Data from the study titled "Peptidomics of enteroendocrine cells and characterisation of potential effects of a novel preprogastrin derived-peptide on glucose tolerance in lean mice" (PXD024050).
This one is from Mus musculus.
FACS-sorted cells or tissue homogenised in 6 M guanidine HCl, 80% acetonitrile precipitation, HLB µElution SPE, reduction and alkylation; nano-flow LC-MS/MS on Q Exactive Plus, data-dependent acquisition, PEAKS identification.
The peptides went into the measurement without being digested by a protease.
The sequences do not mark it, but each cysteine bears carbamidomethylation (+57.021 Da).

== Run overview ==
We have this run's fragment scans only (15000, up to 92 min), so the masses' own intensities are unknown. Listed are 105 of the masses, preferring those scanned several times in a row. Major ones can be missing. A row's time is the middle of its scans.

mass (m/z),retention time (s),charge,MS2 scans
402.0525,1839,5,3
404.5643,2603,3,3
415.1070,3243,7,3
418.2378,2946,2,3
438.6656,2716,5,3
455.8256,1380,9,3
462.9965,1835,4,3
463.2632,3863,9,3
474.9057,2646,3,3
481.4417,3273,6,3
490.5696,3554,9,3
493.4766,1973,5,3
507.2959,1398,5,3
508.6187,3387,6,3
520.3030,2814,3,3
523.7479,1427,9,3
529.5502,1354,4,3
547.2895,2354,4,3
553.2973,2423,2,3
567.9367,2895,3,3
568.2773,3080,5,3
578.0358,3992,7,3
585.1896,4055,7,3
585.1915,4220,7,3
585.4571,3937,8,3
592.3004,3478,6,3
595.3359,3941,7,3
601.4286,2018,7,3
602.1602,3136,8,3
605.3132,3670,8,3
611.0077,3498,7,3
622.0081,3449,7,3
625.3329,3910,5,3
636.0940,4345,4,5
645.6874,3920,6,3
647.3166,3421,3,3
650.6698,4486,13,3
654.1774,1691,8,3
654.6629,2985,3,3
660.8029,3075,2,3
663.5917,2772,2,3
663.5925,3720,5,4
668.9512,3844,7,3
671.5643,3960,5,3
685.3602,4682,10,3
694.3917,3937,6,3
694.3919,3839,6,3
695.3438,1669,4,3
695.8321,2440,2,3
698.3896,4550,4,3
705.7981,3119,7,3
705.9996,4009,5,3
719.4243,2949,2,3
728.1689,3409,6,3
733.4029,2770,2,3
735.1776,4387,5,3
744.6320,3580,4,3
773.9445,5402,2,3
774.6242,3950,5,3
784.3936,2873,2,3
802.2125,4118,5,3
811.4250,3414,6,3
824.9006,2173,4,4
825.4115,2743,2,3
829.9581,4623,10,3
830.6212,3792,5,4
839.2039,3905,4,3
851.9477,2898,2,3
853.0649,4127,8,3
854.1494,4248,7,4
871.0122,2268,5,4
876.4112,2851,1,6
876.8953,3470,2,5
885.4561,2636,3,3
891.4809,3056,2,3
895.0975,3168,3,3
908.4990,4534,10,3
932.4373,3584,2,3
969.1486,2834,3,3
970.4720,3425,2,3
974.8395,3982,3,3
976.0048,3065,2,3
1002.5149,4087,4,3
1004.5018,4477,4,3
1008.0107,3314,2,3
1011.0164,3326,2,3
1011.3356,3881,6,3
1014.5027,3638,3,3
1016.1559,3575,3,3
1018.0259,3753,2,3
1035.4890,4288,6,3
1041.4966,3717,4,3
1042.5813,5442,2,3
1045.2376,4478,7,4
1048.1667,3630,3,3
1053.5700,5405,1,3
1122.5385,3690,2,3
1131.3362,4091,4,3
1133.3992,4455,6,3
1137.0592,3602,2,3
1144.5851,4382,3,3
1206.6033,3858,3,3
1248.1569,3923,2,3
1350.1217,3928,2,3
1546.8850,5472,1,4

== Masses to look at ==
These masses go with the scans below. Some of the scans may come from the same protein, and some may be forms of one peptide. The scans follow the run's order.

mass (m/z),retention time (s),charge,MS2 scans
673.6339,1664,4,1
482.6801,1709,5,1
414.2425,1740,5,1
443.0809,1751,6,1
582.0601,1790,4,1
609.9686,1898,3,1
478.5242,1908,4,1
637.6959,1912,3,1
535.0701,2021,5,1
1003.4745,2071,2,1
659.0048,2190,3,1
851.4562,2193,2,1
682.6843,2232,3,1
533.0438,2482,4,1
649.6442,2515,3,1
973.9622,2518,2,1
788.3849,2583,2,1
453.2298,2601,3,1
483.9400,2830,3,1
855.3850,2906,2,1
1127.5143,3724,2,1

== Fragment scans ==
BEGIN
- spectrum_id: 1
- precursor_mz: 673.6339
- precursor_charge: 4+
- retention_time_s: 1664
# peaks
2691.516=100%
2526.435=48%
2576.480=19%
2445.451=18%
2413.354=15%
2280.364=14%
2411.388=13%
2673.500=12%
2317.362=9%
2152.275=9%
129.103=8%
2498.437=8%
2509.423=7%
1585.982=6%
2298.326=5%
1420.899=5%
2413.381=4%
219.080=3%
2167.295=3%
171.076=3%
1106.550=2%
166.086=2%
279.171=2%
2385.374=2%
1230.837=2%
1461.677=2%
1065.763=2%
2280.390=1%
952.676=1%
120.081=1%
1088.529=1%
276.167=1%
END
Proposed sequence: DMKVRKCSTPEEIKKRKKAVIF [very likely, 90%]
Interpreted peaks: 166.086 y(1) +F | 279.171 y(2) +I | 1230.837 y(10) | 1585.982 y(13) +PEE | 2317.362 y(19) | 2445.451 y(20) +K | 2576.480 y(21) +M | 1106.550 b(9) | 1461.677 b(12) +PEE | 2413.354 b(20) | 2526.435 b(21) +I | 1088.529 b(9)-H2O | 2509.423 b(21)-NH3 | 219.080 a(2) | 2385.374 a(20) | 2498.437 a(21) | 2691.516 parent | 120.081 Imm-F

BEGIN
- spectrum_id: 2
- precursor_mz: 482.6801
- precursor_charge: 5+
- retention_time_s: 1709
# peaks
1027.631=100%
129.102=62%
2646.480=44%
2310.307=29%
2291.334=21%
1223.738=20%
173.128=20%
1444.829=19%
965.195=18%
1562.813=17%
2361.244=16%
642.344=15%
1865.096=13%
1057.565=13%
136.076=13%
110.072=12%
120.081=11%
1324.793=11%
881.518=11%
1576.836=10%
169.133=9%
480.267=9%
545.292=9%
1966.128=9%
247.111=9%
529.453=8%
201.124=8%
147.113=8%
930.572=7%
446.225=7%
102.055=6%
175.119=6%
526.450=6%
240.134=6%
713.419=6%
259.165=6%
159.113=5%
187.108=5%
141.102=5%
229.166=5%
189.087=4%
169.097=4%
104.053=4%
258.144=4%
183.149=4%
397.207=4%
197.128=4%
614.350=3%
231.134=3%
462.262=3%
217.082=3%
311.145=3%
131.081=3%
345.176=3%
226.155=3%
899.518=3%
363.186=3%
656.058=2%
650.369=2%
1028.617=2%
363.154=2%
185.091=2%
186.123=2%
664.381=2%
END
Proposed sequence: VSEKTPVSEKTPVPAKRLVSEK [near certain, 99%]
Interpreted peaks: 147.113 y(1) +K | 363.186 y(3) +SE | 462.262 y(4) +V | 930.572 y(8) | 1027.631 y(9) +P | 1223.738 y(11) +PV | 1324.793 y(12) +T | 1865.096 y(17) | 1966.128 y(18) +T | 656.058 y(18)+++ | 2310.307 y(21) +SEK | 187.108 b(2) +VS | 545.292 b(5) +EKT | 642.344 b(6) +P | 129.102 y(1)-H2O | 258.144 y(2)-H2O | 345.176 y(3)-H2O | 713.419 y(6)-H2O | 169.097 b(2)-H2O | 159.113 a(2) | 614.350 a(6) | 446.225 int(SEKT) | 102.055 Imm-E

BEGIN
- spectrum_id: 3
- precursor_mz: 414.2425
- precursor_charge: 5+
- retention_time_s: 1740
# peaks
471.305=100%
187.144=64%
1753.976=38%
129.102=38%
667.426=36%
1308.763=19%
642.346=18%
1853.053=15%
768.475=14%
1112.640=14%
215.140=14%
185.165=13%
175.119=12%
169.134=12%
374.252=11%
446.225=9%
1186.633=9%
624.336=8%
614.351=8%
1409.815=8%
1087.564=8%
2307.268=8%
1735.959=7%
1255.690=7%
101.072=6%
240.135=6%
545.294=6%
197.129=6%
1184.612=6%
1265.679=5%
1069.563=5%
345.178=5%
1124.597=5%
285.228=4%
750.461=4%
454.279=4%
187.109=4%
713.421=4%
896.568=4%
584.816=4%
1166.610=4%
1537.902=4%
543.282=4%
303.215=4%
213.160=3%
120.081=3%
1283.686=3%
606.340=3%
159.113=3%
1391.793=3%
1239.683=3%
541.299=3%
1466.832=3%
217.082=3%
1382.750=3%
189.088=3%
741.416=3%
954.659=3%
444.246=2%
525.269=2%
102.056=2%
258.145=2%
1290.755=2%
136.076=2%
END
Proposed sequence: TLVSEKTPVSEKTPVPAKR [near certain, 99%]
Interpreted peaks: 175.119 y(1) +R | 303.215 y(2) +K | 374.252 y(3) +A | 471.305 y(4) +P | 667.426 y(6) +PV | 768.475 y(7) +T | 896.568 y(8) +K | 1112.640 y(10) +SE | 1308.763 y(12) +PV | 1409.815 y(13) +T | 1537.902 y(14) +K | 1753.976 y(16) +SE | 1853.053 y(17) +V | 215.140 b(2) +TL | 454.279 y(4)-NH3 | 750.461 y(7)-H2O | 1290.755 y(12)-H2O | 1391.793 y(13)-H2O | 1735.959 y(16)-H2O | 197.129 b(2)-H2O | 741.416 b(7)-H2O | 1382.750 b(13)-H2O | 187.144 a(2) | 159.113 int(VS-CO) | 185.165 int(LV-CO) | 187.109 int(VS) | 189.088 int(SE-CO) | 213.160 int(LV) | 217.082 int(SE) | 240.135 int(EK-H2O) | 258.145 int(EK) | 345.178 int(SEK) | 444.246 int(VSEK) | 446.225 int(SEKT) | 541.299 int(PVSEK) | 642.346 int(PVSEKT) | 102.056 Imm-E

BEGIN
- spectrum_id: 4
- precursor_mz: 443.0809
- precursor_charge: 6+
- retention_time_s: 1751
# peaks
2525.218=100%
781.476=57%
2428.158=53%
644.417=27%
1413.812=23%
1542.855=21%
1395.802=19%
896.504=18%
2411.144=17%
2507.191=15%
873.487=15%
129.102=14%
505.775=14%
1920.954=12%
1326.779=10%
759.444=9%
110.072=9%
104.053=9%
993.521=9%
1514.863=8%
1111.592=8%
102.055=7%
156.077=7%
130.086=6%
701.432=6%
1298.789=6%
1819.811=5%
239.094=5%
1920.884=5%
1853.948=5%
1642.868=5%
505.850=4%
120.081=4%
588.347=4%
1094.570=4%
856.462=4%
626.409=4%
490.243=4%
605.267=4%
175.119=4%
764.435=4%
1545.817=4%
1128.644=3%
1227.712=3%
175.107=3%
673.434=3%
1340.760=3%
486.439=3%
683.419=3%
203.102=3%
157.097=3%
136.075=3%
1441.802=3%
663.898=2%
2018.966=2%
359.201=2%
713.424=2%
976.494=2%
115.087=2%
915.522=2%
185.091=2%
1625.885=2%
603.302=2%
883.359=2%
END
Proposed sequence: TTTRKIVDGRVVSETNDTRVLRH [near certain, 99%]
Interpreted peaks: 156.077 y(1) +H | 781.476 y(6) | 896.504 y(7) +D | 505.775 y(8)++ +N | 1111.592 y(9) +T | 1853.948 y(16) | 203.102 b(2) +TT | 588.347 b(5) +TRK | 701.432 b(6) +I | 915.522 b(8) +VD | 1128.644 b(10) +GR | 1227.712 b(11) +V | 1326.779 b(12) +V | 663.898 b(12)++ | 1413.812 b(13) +S | 1542.855 b(14) +E | 993.521 y(8)-NH3 | 1094.570 y(9)-NH3 | 185.091 b(2)-H2O | 683.419 b(6)-H2O | 1395.802 b(13)-H2O | 1625.885 b(15)-H2O | 175.107 a(2) | 673.434 a(6) | 1298.789 a(12) | 1514.863 a(14) | 359.201 int(TTR) | 102.055 Imm-E | 110.072 Imm-H

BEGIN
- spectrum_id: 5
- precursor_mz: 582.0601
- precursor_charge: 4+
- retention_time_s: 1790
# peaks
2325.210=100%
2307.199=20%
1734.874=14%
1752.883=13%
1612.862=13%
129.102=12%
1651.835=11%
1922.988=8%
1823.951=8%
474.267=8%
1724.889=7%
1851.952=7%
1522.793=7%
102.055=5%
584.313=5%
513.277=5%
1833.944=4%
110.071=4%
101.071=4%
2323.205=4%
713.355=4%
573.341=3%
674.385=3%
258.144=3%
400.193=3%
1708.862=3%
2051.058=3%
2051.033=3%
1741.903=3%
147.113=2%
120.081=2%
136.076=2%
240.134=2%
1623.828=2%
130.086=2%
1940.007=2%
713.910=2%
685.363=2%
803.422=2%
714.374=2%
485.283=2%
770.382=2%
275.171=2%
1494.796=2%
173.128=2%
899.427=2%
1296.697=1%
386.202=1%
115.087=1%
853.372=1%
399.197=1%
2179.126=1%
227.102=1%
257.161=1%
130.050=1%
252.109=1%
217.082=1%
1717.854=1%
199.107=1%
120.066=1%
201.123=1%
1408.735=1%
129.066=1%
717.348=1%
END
Proposed sequence: NRELAEGEKRLPEETVAQQK [near certain, 99%]
Interpreted peaks: 147.113 y(1) +K | 275.171 y(2) +Q | 474.267 y(4) +AQ | 674.385 y(6) +TV | 803.422 y(7) +E | 1612.862 y(14) | 1741.903 y(15) +E | 400.193 b(3) +NRE | 513.277 b(4) +L | 584.313 b(5) +A | 713.355 b(6) +E | 770.382 b(7) +G | 899.427 b(8) +E | 1296.697 b(11) +KRL | 1522.793 b(13) +PE | 1651.835 b(14) +E | 1752.883 b(15) +T | 1851.952 b(16) +V | 1922.988 b(17) +A | 2051.058 b(18) +Q | 129.102 y(1)-H2O | 130.086 y(1)-NH3 | 257.161 y(2)-H2O | 258.144 y(2)-NH3 | 386.202 y(3)-NH3 | 1724.889 y(15)-NH3 | 1734.874 b(15)-H2O | 1833.944 b(16)-H2O | 485.283 a(4) | 685.363 a(6) | 1494.796 a(13) | 1823.951 a(16) | 2325.210 parent | 173.128 int(TV-CO) | 199.107 int(PE-CO) | 201.123 int(TV) | 227.102 int(PE) | 101.071 Imm-Q | 102.055 Imm-E

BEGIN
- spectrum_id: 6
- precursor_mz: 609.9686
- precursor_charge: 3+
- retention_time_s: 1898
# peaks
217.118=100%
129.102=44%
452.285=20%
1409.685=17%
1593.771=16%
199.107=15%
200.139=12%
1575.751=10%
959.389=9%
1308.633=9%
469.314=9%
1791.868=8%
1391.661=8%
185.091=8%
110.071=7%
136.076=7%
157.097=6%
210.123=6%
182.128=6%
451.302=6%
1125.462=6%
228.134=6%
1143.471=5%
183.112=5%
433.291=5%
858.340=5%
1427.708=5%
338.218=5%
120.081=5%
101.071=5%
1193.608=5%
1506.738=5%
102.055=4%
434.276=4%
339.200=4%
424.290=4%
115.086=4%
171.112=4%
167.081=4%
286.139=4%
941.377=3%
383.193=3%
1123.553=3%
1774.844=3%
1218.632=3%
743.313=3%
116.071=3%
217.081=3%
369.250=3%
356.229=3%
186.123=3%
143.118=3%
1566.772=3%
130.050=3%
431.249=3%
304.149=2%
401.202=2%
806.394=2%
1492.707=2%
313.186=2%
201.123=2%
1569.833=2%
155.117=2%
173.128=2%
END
Proposed sequence: QVKIPSKDEDADTPSPT [very likely, 90%]
Interpreted peaks: 217.118 y(2) +PT | 304.149 y(3) +S | 401.202 y(4) +P | 228.134 b(2) +QV | 356.229 b(3) +K | 469.314 b(4) +I | 1427.708 b(13) | 806.394 b(15)++ +PS | 102.055 y(1)-H2O | 199.107 y(2)-H2O | 286.139 y(3)-H2O | 383.193 y(4)-H2O | 210.123 b(2)-H2O | 338.218 b(3)-H2O | 339.200 b(3)-NH3 | 451.302 b(4)-H2O | 452.285 b(4)-NH3 | 1123.553 b(10)-NH3 | 1193.608 b(11)-H2O | 1308.633 b(12)-H2O | 1409.685 b(13)-H2O | 1506.738 b(14)-H2O | 1593.771 b(15)-H2O | 101.071 a(1) | 200.139 a(2) | 157.097 int(PS-CO) | 167.081 int(PS-H2O) | 185.091 int(PS) | 217.081 int(DT) | 313.186 int(PSK)

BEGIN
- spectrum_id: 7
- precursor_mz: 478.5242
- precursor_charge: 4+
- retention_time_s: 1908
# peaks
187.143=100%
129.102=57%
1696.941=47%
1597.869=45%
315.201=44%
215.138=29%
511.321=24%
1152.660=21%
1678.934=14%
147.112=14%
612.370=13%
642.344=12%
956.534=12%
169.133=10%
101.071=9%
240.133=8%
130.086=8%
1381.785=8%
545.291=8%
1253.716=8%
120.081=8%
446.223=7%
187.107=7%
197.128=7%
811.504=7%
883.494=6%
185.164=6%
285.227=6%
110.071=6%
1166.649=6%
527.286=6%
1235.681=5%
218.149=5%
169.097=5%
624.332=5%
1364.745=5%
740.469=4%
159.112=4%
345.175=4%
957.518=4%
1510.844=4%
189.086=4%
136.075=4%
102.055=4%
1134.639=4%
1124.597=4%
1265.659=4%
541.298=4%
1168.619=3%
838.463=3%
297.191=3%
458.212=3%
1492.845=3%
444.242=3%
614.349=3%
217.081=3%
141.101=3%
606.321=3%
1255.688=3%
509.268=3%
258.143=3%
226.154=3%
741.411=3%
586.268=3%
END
Relative to scan 3, this peptide measures about 156.11 Da lighter. Shared peaks include scan 3's b(2). Shifted by that mass: scan 3's y(2) to 147.112 (y(1) here), y(3) to 218.149 (y(2) here), y(4) to 315.201 (y(3) here), y(6) to 511.321 (y(5) here), y(7) to 612.370 (y(6) here).
Proposed sequence: TLVSEKTPVSEKTPVPAK [near certain, 99%]
Interpreted peaks: 147.112 y(1) +K | 218.149 y(2) +A | 315.201 y(3) +P | 511.321 y(5) +PV | 612.370 y(6) +T | 740.469 y(7) +K | 956.534 y(9) +SE | 1152.660 y(11) +PV | 1253.716 y(12) +T | 1510.844 y(14) +EK | 1597.869 y(15) +S | 1696.941 y(16) +V | 215.138 b(2) +TL | 129.102 y(1)-H2O | 130.086 y(1)-NH3 | 297.191 y(3)-H2O | 1134.639 y(11)-H2O | 1492.845 y(14)-H2O | 1678.934 y(16)-H2O | 197.128 b(2)-H2O | 741.411 b(7)-H2O | 838.463 b(8)-H2O | 187.143 a(2) | 141.101 int(PA-CO) | 159.112 int(VS-CO) | 169.097 int(PA) | 187.107 int(VS) | 189.086 int(SE-CO) | 217.081 int(SE) | 240.133 int(EK-H2O) | 258.143 int(EK) | 345.175 int(SEK) | 444.242 int(VSEK) | 446.223 int(SEKT) | 541.298 int(PVSEK) | 642.344 int(PVSEKT) | 102.055 Imm-E

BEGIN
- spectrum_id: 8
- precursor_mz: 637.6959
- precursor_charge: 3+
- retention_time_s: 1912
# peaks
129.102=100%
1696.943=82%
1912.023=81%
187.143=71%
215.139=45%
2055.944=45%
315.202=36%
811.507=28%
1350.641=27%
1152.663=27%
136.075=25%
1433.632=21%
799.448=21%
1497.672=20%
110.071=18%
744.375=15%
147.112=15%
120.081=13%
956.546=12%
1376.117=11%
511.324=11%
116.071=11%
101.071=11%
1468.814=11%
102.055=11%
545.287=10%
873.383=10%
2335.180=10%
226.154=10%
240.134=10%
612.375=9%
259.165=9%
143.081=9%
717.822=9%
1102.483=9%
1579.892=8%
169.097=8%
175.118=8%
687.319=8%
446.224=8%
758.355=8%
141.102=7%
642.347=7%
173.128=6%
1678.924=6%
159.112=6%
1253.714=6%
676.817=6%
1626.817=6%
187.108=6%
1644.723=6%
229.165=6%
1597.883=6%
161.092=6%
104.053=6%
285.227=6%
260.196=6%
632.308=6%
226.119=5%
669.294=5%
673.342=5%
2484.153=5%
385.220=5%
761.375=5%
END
The same neutral mass as scan 7, in a different charge state and at about the same time. The peaks in common include scan 7's y(3), y(5), y(6), y(9), y(11), y(12), y(15) and y(16).
Proposed sequence: TLVSEKTPVSEKTPVPAK [near certain, 99%]
Interpreted peaks: 147.112 y(1) +K | 315.202 y(3) +PA | 511.324 y(5) +PV | 612.375 y(6) +T | 956.546 y(9) +SEK | 1152.663 y(11) +PV | 1253.714 y(12) +T | 1597.883 y(15) +SEK | 799.448 y(15)++ | 1696.943 y(16) +V | 215.139 b(2) +TL | 129.102 y(1)-H2O | 1579.892 y(15)-H2O | 1678.924 y(16)-H2O | 187.143 a(2) | 446.224 int(SEKT) | 642.347 int(PVSEKT) | 102.055 Imm-E

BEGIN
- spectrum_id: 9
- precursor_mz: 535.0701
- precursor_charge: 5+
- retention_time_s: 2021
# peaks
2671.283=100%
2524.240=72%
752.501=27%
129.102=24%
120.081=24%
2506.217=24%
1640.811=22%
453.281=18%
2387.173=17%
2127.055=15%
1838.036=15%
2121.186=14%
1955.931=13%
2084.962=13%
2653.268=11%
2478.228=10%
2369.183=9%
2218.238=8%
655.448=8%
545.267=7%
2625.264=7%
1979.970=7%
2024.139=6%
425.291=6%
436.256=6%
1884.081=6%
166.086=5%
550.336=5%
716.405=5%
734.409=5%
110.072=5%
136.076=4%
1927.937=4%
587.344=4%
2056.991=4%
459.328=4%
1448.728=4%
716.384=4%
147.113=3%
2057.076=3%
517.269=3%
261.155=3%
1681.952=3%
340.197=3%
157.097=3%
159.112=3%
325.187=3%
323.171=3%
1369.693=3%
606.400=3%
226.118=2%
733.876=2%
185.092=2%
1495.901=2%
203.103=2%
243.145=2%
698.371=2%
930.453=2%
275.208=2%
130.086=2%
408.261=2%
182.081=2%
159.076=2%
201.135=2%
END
Proposed sequence: SATREPPYRVPRDDWEEKRHF [very likely, 90%]
Interpreted peaks: 166.086 y(1) +F | 587.344 y(4) +KRH | 716.384 y(5) +E | 2127.055 y(16) | 159.076 b(2) +SA | 545.267 b(5) +TRE | 1640.811 b(14) | 1955.931 b(16) +WE | 2084.962 b(17) +E | 2369.183 b(19) +KR | 2506.217 b(20) +H | 698.371 y(5)-H2O | 517.269 a(5) | 1927.937 a(16) | 2056.991 a(17) | 2478.228 a(20) | 110.072 Imm-H | 120.081 Imm-F | 136.076 Imm-Y

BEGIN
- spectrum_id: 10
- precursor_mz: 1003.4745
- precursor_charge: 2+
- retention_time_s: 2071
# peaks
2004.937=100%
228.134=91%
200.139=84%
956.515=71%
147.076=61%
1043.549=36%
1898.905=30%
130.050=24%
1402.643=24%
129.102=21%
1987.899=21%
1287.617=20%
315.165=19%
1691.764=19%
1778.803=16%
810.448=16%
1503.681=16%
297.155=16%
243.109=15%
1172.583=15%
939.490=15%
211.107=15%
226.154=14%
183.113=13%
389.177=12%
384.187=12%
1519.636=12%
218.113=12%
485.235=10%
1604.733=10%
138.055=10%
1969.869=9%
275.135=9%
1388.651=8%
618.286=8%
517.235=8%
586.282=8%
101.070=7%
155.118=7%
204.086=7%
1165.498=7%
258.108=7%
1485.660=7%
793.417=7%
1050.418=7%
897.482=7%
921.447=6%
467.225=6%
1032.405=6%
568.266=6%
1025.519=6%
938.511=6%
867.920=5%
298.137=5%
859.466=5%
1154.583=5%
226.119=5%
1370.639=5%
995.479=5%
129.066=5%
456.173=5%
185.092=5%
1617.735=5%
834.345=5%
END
Proposed sequence: NLSSTTDDESPKLTQNGAQ [near certain, 99%]
Interpreted peaks: 147.076 y(1) +Q | 218.113 y(2) +A | 275.135 y(3) +G | 389.177 y(4) +N | 517.235 y(5) +Q | 618.286 y(6) +T | 859.466 y(8) +KL | 956.515 y(9) +P | 1043.549 y(10) +S | 1172.583 y(11) +E | 1287.617 y(12) +D | 1402.643 y(13) +D | 1503.681 y(14) +T | 1604.733 y(15) +T | 1691.764 y(16) +S | 1778.803 y(17) +S | 228.134 b(2) +NL | 315.165 b(3) +S | 834.345 b(8) | 1050.418 b(10) +ES | 1388.651 b(13) +PKL | 129.066 y(1)-H2O | 130.050 y(1)-NH3 | 258.108 y(3)-NH3 | 938.511 y(9)-H2O | 939.490 y(9)-NH3 | 1154.583 y(11)-H2O | 211.107 b(2)-NH3 | 297.155 b(3)-H2O | 298.137 b(3)-NH3 | 384.187 b(4)-H2O | 485.235 b(5)-H2O | 586.282 b(6)-H2O | 1032.405 b(10)-H2O | 1370.639 b(13)-H2O | 200.139 a(2) | 185.092 int(SP) | 226.154 int(PK) | 243.109 int(QN) | 101.070 Imm-Q

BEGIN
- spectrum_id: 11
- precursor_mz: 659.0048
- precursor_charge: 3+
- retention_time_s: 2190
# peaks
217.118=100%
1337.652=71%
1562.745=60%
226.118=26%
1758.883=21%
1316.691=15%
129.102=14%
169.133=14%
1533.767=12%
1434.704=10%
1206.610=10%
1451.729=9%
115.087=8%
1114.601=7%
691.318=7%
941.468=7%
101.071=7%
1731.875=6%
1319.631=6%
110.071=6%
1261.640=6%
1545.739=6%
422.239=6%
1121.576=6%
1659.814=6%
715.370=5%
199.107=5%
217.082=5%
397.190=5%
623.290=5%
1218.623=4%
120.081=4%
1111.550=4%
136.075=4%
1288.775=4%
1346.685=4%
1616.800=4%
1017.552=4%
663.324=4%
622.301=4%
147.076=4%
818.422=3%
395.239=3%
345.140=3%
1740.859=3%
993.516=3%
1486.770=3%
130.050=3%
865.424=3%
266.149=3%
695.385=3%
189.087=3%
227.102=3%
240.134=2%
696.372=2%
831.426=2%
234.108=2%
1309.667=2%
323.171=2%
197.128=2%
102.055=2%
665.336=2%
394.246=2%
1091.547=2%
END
Proposed sequence: SEQKGGKPEPPAMPQPVPT [near certain, 99%]
Interpreted peaks: 217.118 y(2) +PT | 217.082 b(2) +SE | 345.140 b(3) +Q | 715.370 b(7) | 941.468 b(9) +PE | 1206.610 b(12) +PPA | 1337.652 b(13) +M | 1434.704 b(14) +P | 1659.814 b(16) +QP | 1758.883 b(17) +V | 102.055 y(1)-H2O | 199.107 y(2)-H2O | 1319.631 b(13)-H2O | 1545.739 b(15)-NH3 | 1740.859 b(17)-H2O | 189.087 a(2) | 169.133 int(PV-CO) | 197.128 int(PV) | 226.118 int(PQ) | 227.102 int(PE) | 266.149 int(PPA) | 323.171 int(PQP) | 397.190 int(PPAM) | 422.239 int(PQPV) | 622.301 int(PPAMPQ) | 623.290 int(PEPPAM) | 101.071 Imm-Q

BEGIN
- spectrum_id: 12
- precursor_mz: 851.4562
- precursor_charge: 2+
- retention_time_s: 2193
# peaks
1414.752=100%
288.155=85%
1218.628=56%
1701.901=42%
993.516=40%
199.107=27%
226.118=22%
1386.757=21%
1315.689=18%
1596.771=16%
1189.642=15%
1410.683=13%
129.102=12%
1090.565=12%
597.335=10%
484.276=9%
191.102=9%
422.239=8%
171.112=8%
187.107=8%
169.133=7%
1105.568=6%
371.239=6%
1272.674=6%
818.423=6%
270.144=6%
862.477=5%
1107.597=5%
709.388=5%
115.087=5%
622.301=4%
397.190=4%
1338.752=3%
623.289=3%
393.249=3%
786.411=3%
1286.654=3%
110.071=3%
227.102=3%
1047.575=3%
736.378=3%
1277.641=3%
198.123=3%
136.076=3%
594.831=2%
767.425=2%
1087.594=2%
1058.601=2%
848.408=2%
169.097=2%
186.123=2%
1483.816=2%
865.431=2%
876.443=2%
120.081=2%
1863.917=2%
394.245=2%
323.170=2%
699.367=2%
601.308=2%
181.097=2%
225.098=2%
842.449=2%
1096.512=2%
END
Proposed sequence: KGGKPEPPAMPQPVPTA [near certain, 99%]
Interpreted peaks: 191.102 y(2) +TA | 288.155 y(3) +P | 484.276 y(5) +PV | 709.388 y(7) +PQ | 1105.568 y(11) | 186.123 b(2) +KG | 371.239 b(4) +GK | 597.335 b(6) +PE | 862.477 b(9) +PPA | 993.516 b(10) +M | 1090.565 b(11) +P | 1218.628 b(12) +Q | 1315.689 b(13) +P | 1414.752 b(14) +V | 270.144 y(3)-H2O | 169.097 b(2)-NH3 | 226.118 b(3)-NH3 | 601.308 b(12)-NH3++ | 699.367 b(14)-NH3++ | 1386.757 a(14) | 842.449 parent-H2O++ | 1701.901 parent | 171.112 int(PT-CO) | 181.097 int(PT-H2O) | 199.107 int(PT) | 227.102 int(PE) | 323.170 int(PQP) | 397.190 int(PPAM) | 422.239 int(PQPV) | 622.301 int(PPAMPQ)

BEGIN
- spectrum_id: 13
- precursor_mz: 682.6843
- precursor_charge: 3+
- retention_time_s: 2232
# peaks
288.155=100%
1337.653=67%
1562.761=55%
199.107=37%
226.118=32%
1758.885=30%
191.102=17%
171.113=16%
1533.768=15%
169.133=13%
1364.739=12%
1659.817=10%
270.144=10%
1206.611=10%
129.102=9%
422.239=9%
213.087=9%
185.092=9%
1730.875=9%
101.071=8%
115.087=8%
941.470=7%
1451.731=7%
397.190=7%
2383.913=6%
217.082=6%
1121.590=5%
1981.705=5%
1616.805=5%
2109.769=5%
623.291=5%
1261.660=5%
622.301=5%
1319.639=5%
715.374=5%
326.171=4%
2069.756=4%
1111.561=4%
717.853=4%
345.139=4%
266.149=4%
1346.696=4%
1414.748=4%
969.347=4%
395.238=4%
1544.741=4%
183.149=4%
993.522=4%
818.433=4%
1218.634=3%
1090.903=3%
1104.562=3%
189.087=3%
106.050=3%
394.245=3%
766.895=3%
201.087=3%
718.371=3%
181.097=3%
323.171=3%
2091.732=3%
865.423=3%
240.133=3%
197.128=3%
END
Against scan 11, this peptide measures about 71.04 Da heavier. The peaks in common include scan 11's b(2), b(3), b(7), b(9), b(12), b(13), b(16) and b(17). Moved by the same mass: that scan's y(2) to 288.155 (y(3) here).
Proposed sequence: SEQKGGKPEPPAMPQPVPTA [near certain, 99%]
Interpreted peaks: 191.102 y(2) +TA | 288.155 y(3) +P | 217.082 b(2) +SE | 345.139 b(3) +Q | 715.374 b(7) | 941.470 b(9) +PE | 1206.611 b(12) +PPA | 1337.653 b(13) +M | 717.853 b(14)++ +P | 1562.761 b(15) +Q | 1659.817 b(16) +P | 1758.885 b(17) +V | 270.144 y(3)-H2O | 1319.639 b(13)-H2O | 1544.741 b(15)-H2O | 189.087 a(2) | 169.133 int(PV-CO) | 171.113 int(PT-CO) | 181.097 int(PT-H2O) | 197.128 int(PV) | 199.107 int(PT) | 226.118 int(PQ) | 266.149 int(PPA) | 323.171 int(PQP) | 397.190 int(PPAM) | 422.239 int(PQPV) | 622.301 int(PPAMPQ) | 101.071 Imm-Q

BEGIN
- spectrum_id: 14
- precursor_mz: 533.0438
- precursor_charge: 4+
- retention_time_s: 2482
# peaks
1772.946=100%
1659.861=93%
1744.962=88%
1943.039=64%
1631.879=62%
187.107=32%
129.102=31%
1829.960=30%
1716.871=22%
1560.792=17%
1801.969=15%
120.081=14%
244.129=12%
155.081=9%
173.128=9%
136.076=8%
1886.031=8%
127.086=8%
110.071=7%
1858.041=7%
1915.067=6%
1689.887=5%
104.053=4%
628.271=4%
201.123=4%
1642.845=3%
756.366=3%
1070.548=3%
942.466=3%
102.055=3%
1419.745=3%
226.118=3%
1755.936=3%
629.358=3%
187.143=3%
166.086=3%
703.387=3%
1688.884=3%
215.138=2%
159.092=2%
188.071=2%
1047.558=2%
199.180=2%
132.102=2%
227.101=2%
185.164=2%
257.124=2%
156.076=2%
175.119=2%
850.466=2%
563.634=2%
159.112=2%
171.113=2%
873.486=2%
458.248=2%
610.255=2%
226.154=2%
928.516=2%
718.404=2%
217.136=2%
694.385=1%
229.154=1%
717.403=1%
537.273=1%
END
Proposed sequence: [-17.0265]-QCDKLKSVKGYRNVIIGPA [near certain, 99%]
Interpreted peaks: 187.107 y(2) +PA | 244.129 y(3) +G | 628.271 b(5) | 756.366 b(6) +K | 942.466 b(8) +SV | 1070.548 b(9) +K | 1560.792 b(13) | 1659.861 b(14) +V | 1772.946 b(15) +I | 1886.031 b(16) +I | 629.358 b(16)+++ | 1943.039 b(17) +G | 226.118 y(3)-H2O | 610.255 b(5)-H2O | 1642.845 b(14)-NH3 | 1755.936 b(15)-NH3 | 1858.041 a(16) | 127.086 int(GP-CO) | 155.081 int(GP) | 171.113 int(IG) | 136.076 Imm-Y

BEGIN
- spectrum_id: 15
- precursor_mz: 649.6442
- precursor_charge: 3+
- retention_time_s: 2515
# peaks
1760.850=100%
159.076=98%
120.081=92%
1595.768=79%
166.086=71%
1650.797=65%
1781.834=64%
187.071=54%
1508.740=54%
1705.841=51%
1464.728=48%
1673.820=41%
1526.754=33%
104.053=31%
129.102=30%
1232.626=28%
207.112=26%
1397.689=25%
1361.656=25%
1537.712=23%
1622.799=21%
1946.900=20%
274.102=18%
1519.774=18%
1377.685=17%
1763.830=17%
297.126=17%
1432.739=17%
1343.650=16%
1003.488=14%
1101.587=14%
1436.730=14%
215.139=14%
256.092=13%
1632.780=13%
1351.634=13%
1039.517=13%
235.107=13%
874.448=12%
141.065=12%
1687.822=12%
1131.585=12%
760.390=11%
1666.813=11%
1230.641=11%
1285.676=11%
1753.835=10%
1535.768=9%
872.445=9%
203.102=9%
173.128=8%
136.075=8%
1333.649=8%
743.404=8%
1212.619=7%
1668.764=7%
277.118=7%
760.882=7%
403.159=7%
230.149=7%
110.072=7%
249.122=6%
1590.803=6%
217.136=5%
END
Proposed sequence: DASFETKESRKEELMF [near certain, 99%]
Interpreted peaks: 166.086 y(1) +F | 297.126 y(2) +M | 1039.517 y(8) | 1526.754 y(12) | 1673.820 y(13) +F | 1760.850 y(14) +S | 187.071 b(2) +DA | 274.102 b(3) +S | 1537.712 b(13) | 1650.797 b(14) +L | 1781.834 b(15) +M | 1508.740 y(12)-H2O | 256.092 b(3)-H2O | 403.159 b(4)-H2O | 1632.780 b(14)-H2O | 1763.830 b(15)-H2O | 159.076 a(2) | 1622.799 a(14) | 1753.835 a(15) | 207.112 int(SF-CO) | 230.149 int(TK) | 235.107 int(SF) | 249.122 int(FE-CO) | 277.118 int(FE) | 104.053 Imm-M | 120.081 Imm-F

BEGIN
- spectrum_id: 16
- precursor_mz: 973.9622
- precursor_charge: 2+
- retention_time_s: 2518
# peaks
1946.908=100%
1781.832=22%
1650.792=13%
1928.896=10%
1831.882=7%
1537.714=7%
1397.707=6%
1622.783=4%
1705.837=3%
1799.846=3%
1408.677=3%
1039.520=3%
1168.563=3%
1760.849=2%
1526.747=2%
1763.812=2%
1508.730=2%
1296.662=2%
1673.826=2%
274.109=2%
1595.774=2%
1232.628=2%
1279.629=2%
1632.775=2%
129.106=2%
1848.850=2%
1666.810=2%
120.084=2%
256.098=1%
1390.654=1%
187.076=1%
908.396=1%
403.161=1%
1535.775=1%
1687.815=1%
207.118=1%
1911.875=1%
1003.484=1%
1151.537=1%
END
The same neutral mass as scan 15, at another charge and at about the same time. Recurring here: scan 15's b(13), b(14), b(15), y(8), y(12), y(13) and y(14).
Proposed sequence: DASFETKESRKEELMF [near certain, 99%]
Interpreted peaks: 1039.520 y(8) | 1168.563 y(9) +E | 1296.662 y(10) +K | 1397.707 y(11) +T | 1526.747 y(12) +E | 1673.826 y(13) +F | 1760.849 y(14) +S | 1831.882 y(15) +A | 908.396 b(8) | 1151.537 b(10) +SR | 1279.629 b(11) +K | 1408.677 b(12) +E | 1537.714 b(13) +E | 1650.792 b(14) +L | 1781.832 b(15) +M | 1508.730 y(12)-H2O | 403.161 b(4)-H2O | 1390.654 b(12)-H2O | 1632.775 b(14)-H2O | 1763.812 b(15)-H2O | 1946.908 parent

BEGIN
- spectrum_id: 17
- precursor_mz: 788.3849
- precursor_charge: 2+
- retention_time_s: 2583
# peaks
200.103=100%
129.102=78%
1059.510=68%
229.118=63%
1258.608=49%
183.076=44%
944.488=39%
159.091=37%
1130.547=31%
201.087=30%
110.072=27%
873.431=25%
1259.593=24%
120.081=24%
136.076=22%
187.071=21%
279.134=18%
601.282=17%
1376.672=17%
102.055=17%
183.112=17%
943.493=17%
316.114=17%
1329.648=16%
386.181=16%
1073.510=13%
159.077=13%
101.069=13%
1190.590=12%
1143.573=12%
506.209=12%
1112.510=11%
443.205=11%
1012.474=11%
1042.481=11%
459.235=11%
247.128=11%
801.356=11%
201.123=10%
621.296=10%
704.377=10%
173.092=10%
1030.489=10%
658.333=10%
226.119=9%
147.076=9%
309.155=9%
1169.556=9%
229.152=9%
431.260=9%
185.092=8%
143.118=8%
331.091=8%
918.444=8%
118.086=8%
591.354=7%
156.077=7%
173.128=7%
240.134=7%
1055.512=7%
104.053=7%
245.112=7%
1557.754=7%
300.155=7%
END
Proposed sequence: AQWGSKPSTSLDAEV [near certain, 99%]
Interpreted peaks: 118.086 y(1) +V | 247.128 y(2) +E | 918.444 y(9) | 1190.590 y(12) +GSK | 1376.672 y(13) +W | 200.103 b(2) +AQ | 386.181 b(3) +W | 443.205 b(4) +G | 658.333 b(6) +SK | 1030.489 b(10) | 1143.573 b(11) +L | 1258.608 b(12) +D | 1329.648 b(13) +A | 229.118 y(2)-H2O | 300.155 y(3)-H2O | 183.076 b(2)-NH3 | 1012.474 b(10)-H2O | 621.296 b(12)-NH3++ | 316.114 int(DAE) | 459.235 int(WGSK) | 601.282 int(PSTSLD) | 102.055 Imm-E | 159.091 Imm-W

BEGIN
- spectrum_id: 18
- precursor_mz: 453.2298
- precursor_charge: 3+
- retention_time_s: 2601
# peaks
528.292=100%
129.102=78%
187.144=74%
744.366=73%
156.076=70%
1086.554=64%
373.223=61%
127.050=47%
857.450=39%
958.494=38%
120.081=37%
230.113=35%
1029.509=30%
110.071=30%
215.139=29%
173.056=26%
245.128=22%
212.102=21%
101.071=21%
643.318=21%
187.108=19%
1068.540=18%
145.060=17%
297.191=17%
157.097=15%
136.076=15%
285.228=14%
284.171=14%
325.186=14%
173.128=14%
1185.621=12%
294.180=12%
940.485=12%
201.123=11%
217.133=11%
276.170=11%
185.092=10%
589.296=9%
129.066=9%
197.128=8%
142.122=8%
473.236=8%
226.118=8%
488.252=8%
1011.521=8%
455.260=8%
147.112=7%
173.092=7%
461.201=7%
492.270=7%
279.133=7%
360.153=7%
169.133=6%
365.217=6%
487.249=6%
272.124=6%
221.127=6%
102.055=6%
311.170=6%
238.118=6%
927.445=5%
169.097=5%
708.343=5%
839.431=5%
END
Proposed sequence: GDVGATITDPFKH [near certain, 99%]
Interpreted peaks: 156.076 y(1) +H | 284.171 y(2) +K | 528.292 y(4) +PF | 643.318 y(5) +D | 744.366 y(6) +T | 857.450 y(7) +I | 958.494 y(8) +T | 1086.554 y(10) +GA | 1185.621 y(11) +V | 173.056 b(2) +GD | 272.124 b(3) +V | 927.445 b(10) | 839.431 y(7)-H2O | 940.485 y(8)-H2O | 1011.521 y(9)-H2O | 1068.540 y(10)-H2O | 145.060 a(2) | 101.071 int(GA-CO) | 129.066 int(GA) | 129.102 int(VG-CO) | 157.097 int(VG) | 173.092 int(AT) | 187.144 int(TI-CO) | 197.128 int(TI-H2O) | 212.102 int(GAT-H2O) | 215.139 int(TI) | 217.133 int(PF-CO) | 230.113 int(GAT) | 245.128 int(PF) | 276.170 int(FK) | 360.153 int(DPF) | 373.223 int(PFK) | 461.201 int(TDPF) | 488.252 int(DPFK) | 110.071 Imm-H | 120.081 Imm-F

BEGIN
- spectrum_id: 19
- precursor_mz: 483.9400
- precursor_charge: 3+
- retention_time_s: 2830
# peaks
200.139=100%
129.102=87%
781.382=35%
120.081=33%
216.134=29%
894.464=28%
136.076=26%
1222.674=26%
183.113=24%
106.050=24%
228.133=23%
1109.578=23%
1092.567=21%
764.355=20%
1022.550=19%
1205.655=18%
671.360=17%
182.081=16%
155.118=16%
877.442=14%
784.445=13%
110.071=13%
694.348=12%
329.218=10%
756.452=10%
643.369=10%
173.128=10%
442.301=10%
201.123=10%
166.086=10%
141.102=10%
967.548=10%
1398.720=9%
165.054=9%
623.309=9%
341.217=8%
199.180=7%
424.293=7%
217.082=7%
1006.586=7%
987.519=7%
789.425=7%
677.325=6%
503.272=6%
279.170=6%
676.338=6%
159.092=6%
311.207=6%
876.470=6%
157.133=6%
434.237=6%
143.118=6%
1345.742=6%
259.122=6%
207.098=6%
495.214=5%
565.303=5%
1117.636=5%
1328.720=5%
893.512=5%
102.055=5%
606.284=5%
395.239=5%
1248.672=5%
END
Proposed sequence: NLISKLSAKFGGQS [near certain, 99%]
Interpreted peaks: 106.050 y(1) +S | 495.214 y(5) | 623.309 y(6) +K | 694.348 y(7) +A | 781.382 y(8) +S | 894.464 y(9) +L | 1022.550 y(10) +K | 1109.578 y(11) +S | 1222.674 y(12) +I | 228.133 b(2) +NL | 341.217 b(3) +I | 756.452 b(7) | 217.082 y(2)-NH3 | 606.284 y(6)-NH3 | 676.338 y(7)-H2O | 677.325 y(7)-NH3 | 764.355 y(8)-NH3 | 876.470 y(9)-H2O | 877.442 y(9)-NH3 | 503.272 y(10)-NH3++ | 1092.567 y(11)-NH3 | 1205.655 y(12)-NH3 | 200.139 a(2) | 173.128 int(IS-CO) | 183.113 int(IS-H2O) | 201.123 int(IS) | 216.134 int(SK) | 311.207 int(ISK-H2O) | 329.218 int(ISK) | 434.237 int(SAKF) | 442.301 int(LISK) | 120.081 Imm-F

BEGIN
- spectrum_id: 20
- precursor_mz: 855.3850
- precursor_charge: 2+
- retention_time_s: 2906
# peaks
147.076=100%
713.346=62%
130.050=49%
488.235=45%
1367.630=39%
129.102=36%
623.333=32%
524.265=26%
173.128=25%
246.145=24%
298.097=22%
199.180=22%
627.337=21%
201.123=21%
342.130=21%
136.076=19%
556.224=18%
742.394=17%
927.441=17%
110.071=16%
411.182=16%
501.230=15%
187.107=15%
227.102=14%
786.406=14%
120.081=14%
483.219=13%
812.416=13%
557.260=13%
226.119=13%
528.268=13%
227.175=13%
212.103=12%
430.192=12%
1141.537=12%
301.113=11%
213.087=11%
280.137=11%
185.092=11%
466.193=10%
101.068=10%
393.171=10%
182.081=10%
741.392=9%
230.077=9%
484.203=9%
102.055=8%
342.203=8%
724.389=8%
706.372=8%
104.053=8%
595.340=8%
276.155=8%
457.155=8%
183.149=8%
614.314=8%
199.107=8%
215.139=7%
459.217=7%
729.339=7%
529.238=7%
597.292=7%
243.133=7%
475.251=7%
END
Proposed sequence: SLNDALDSSNSMQTVQ [near certain, 99%]
Interpreted peaks: 147.076 y(1) +Q | 246.145 y(2) +V | 475.251 y(4) +QT | 201.123 b(2) +SL | 430.192 b(4) +ND | 501.230 b(5) +A | 614.314 b(6) +L | 729.339 b(7) +D | 130.050 y(1)-NH3 | 483.219 b(5)-H2O | 484.203 b(5)-NH3 | 597.292 b(6)-NH3 | 173.128 a(2) | 301.113 int(NDA) | 104.053 Imm-M

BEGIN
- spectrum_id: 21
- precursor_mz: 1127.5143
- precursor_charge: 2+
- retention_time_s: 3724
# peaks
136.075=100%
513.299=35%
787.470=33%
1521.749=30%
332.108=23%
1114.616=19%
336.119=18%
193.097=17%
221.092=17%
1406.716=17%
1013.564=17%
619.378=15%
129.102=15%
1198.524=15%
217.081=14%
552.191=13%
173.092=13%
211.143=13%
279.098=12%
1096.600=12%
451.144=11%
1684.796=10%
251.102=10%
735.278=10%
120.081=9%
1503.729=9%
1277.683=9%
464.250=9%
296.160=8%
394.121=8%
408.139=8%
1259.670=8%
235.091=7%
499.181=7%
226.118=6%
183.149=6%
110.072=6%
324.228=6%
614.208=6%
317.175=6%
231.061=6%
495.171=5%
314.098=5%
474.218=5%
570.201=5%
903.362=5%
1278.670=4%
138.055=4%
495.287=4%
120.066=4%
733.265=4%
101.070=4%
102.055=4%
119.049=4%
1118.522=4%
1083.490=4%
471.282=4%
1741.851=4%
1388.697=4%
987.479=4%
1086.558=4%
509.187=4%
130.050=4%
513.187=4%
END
Proposed sequence: IPLPPTPAPETYEDYGYDDT [near certain, 98%]
Interpreted peaks: 120.066 y(1) +T | 235.091 y(2) +D | 513.187 y(4) +YD | 570.201 y(5) +G | 733.265 y(6) +Y | 211.143 b(2) +IP | 324.228 b(3) +L | 619.378 b(6) +PPT | 787.470 b(8) +PA | 1013.564 b(10) +PE | 1114.616 b(11) +T | 1277.683 b(12) +Y | 1406.716 b(13) +E | 1521.749 b(14) +D | 1684.796 b(15) +Y | 1741.851 b(16) +G | 102.055 y(1)-H2O | 217.081 y(2)-H2O | 332.108 y(3)-H2O | 495.171 y(4)-H2O | 552.191 y(5)-H2O | 1096.600 b(11)-H2O | 1259.670 b(12)-H2O | 1388.697 b(13)-H2O | 1503.729 b(14)-H2O | 183.149 a(2) | 193.097 int(YG-CO) | 221.092 int(YG) | 231.061 int(DD) | 251.102 int(DY-CO) | 279.098 int(DY) | 296.160 int(PPT) | 336.119 int(DYG) | 394.121 int(YDD) | 408.139 int(YED) | 451.144 int(GYDD) | 464.250 int(PPTPA) | 499.181 int(DYGY) | 509.187 int(TYED) | 735.278 int(PETYED) | 136.075 Imm-Y

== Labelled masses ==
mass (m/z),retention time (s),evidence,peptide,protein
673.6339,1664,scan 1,DMKVRKCSTPEEIKKRKKAVIF,Dstn
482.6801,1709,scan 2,VSEKTPVSEKTPVPAKRLVSEK,Lad1
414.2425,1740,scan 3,TLVSEKTPVSEKTPVPAKR,Lad1
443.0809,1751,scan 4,TTTRKIVDGRVVSETNDTRVLRH,Krt18 (or a close relative)
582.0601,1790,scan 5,NRELAEGEKRLPEETVAQQK,Lad1
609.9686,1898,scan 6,QVKIPSKDEDADTPSPT,Lad1
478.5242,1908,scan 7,TLVSEKTPVSEKTPVPAK,Lad1
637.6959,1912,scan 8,TLVSEKTPVSEKTPVPAK,Lad1
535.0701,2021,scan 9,SATREPPYRVPRDDWEEKRHF,Matr3
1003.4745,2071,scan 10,NLSSTTDDESPKLTQNGAQ,Lad1
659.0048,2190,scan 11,SEQKGGKPEPPAMPQPVPT,Rps3
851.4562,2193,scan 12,KGGKPEPPAMPQPVPTA,Rps3
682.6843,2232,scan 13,SEQKGGKPEPPAMPQPVPTA,Rps3
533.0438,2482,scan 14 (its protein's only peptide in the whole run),[-17.0265]-QCDKLKSVKGYRNVIIGPA,Tgm2 (rests on one peptide)
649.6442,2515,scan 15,DASFETKESRKEELMF,Dstn
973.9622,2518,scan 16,DASFETKESRKEELMF,Dstn
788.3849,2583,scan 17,AQWGSKPSTSLDAEV,Lad1
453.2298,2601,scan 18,GDVGATITDPFKH,Dstn
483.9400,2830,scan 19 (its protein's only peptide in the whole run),NLISKLSAKFGGQS,St13 (rests on one peptide)
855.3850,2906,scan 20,SLNDALDSSNSMQTVQ,Krt18 (or a close relative)
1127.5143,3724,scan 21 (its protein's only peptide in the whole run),IPLPPTPAPETYEDYGYDDT,Khdrbs1 (rests on one peptide)

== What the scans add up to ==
- Scans 1, 15, 16 and 18: 3 peptides of Destrin (Dstn, Q9R0P5). These scans cover residues 17-38, 58-70 and 86-101 of its 165 residues.
- Scans 2, 3, 5, 6, 7, 8, 10 and 17: 7 peptides of Ladinin-1 (Lad1, P57016). These scans cover residues 36-54, 161-204, 353-369 and 514-528 of its 528 residues.
- Scans 4 and 20: 2 peptides of Keratin, type I cytoskeletal 18 (Krt18, P05784). These scans cover residues 384-399 and 401-423 of its 423 residues.
- Scans 11, 12 and 13: 3 peptides of Small ribosomal subunit protein uS3 (Rps3, P62908). These scans cover residues 224-243 of its 243 residues.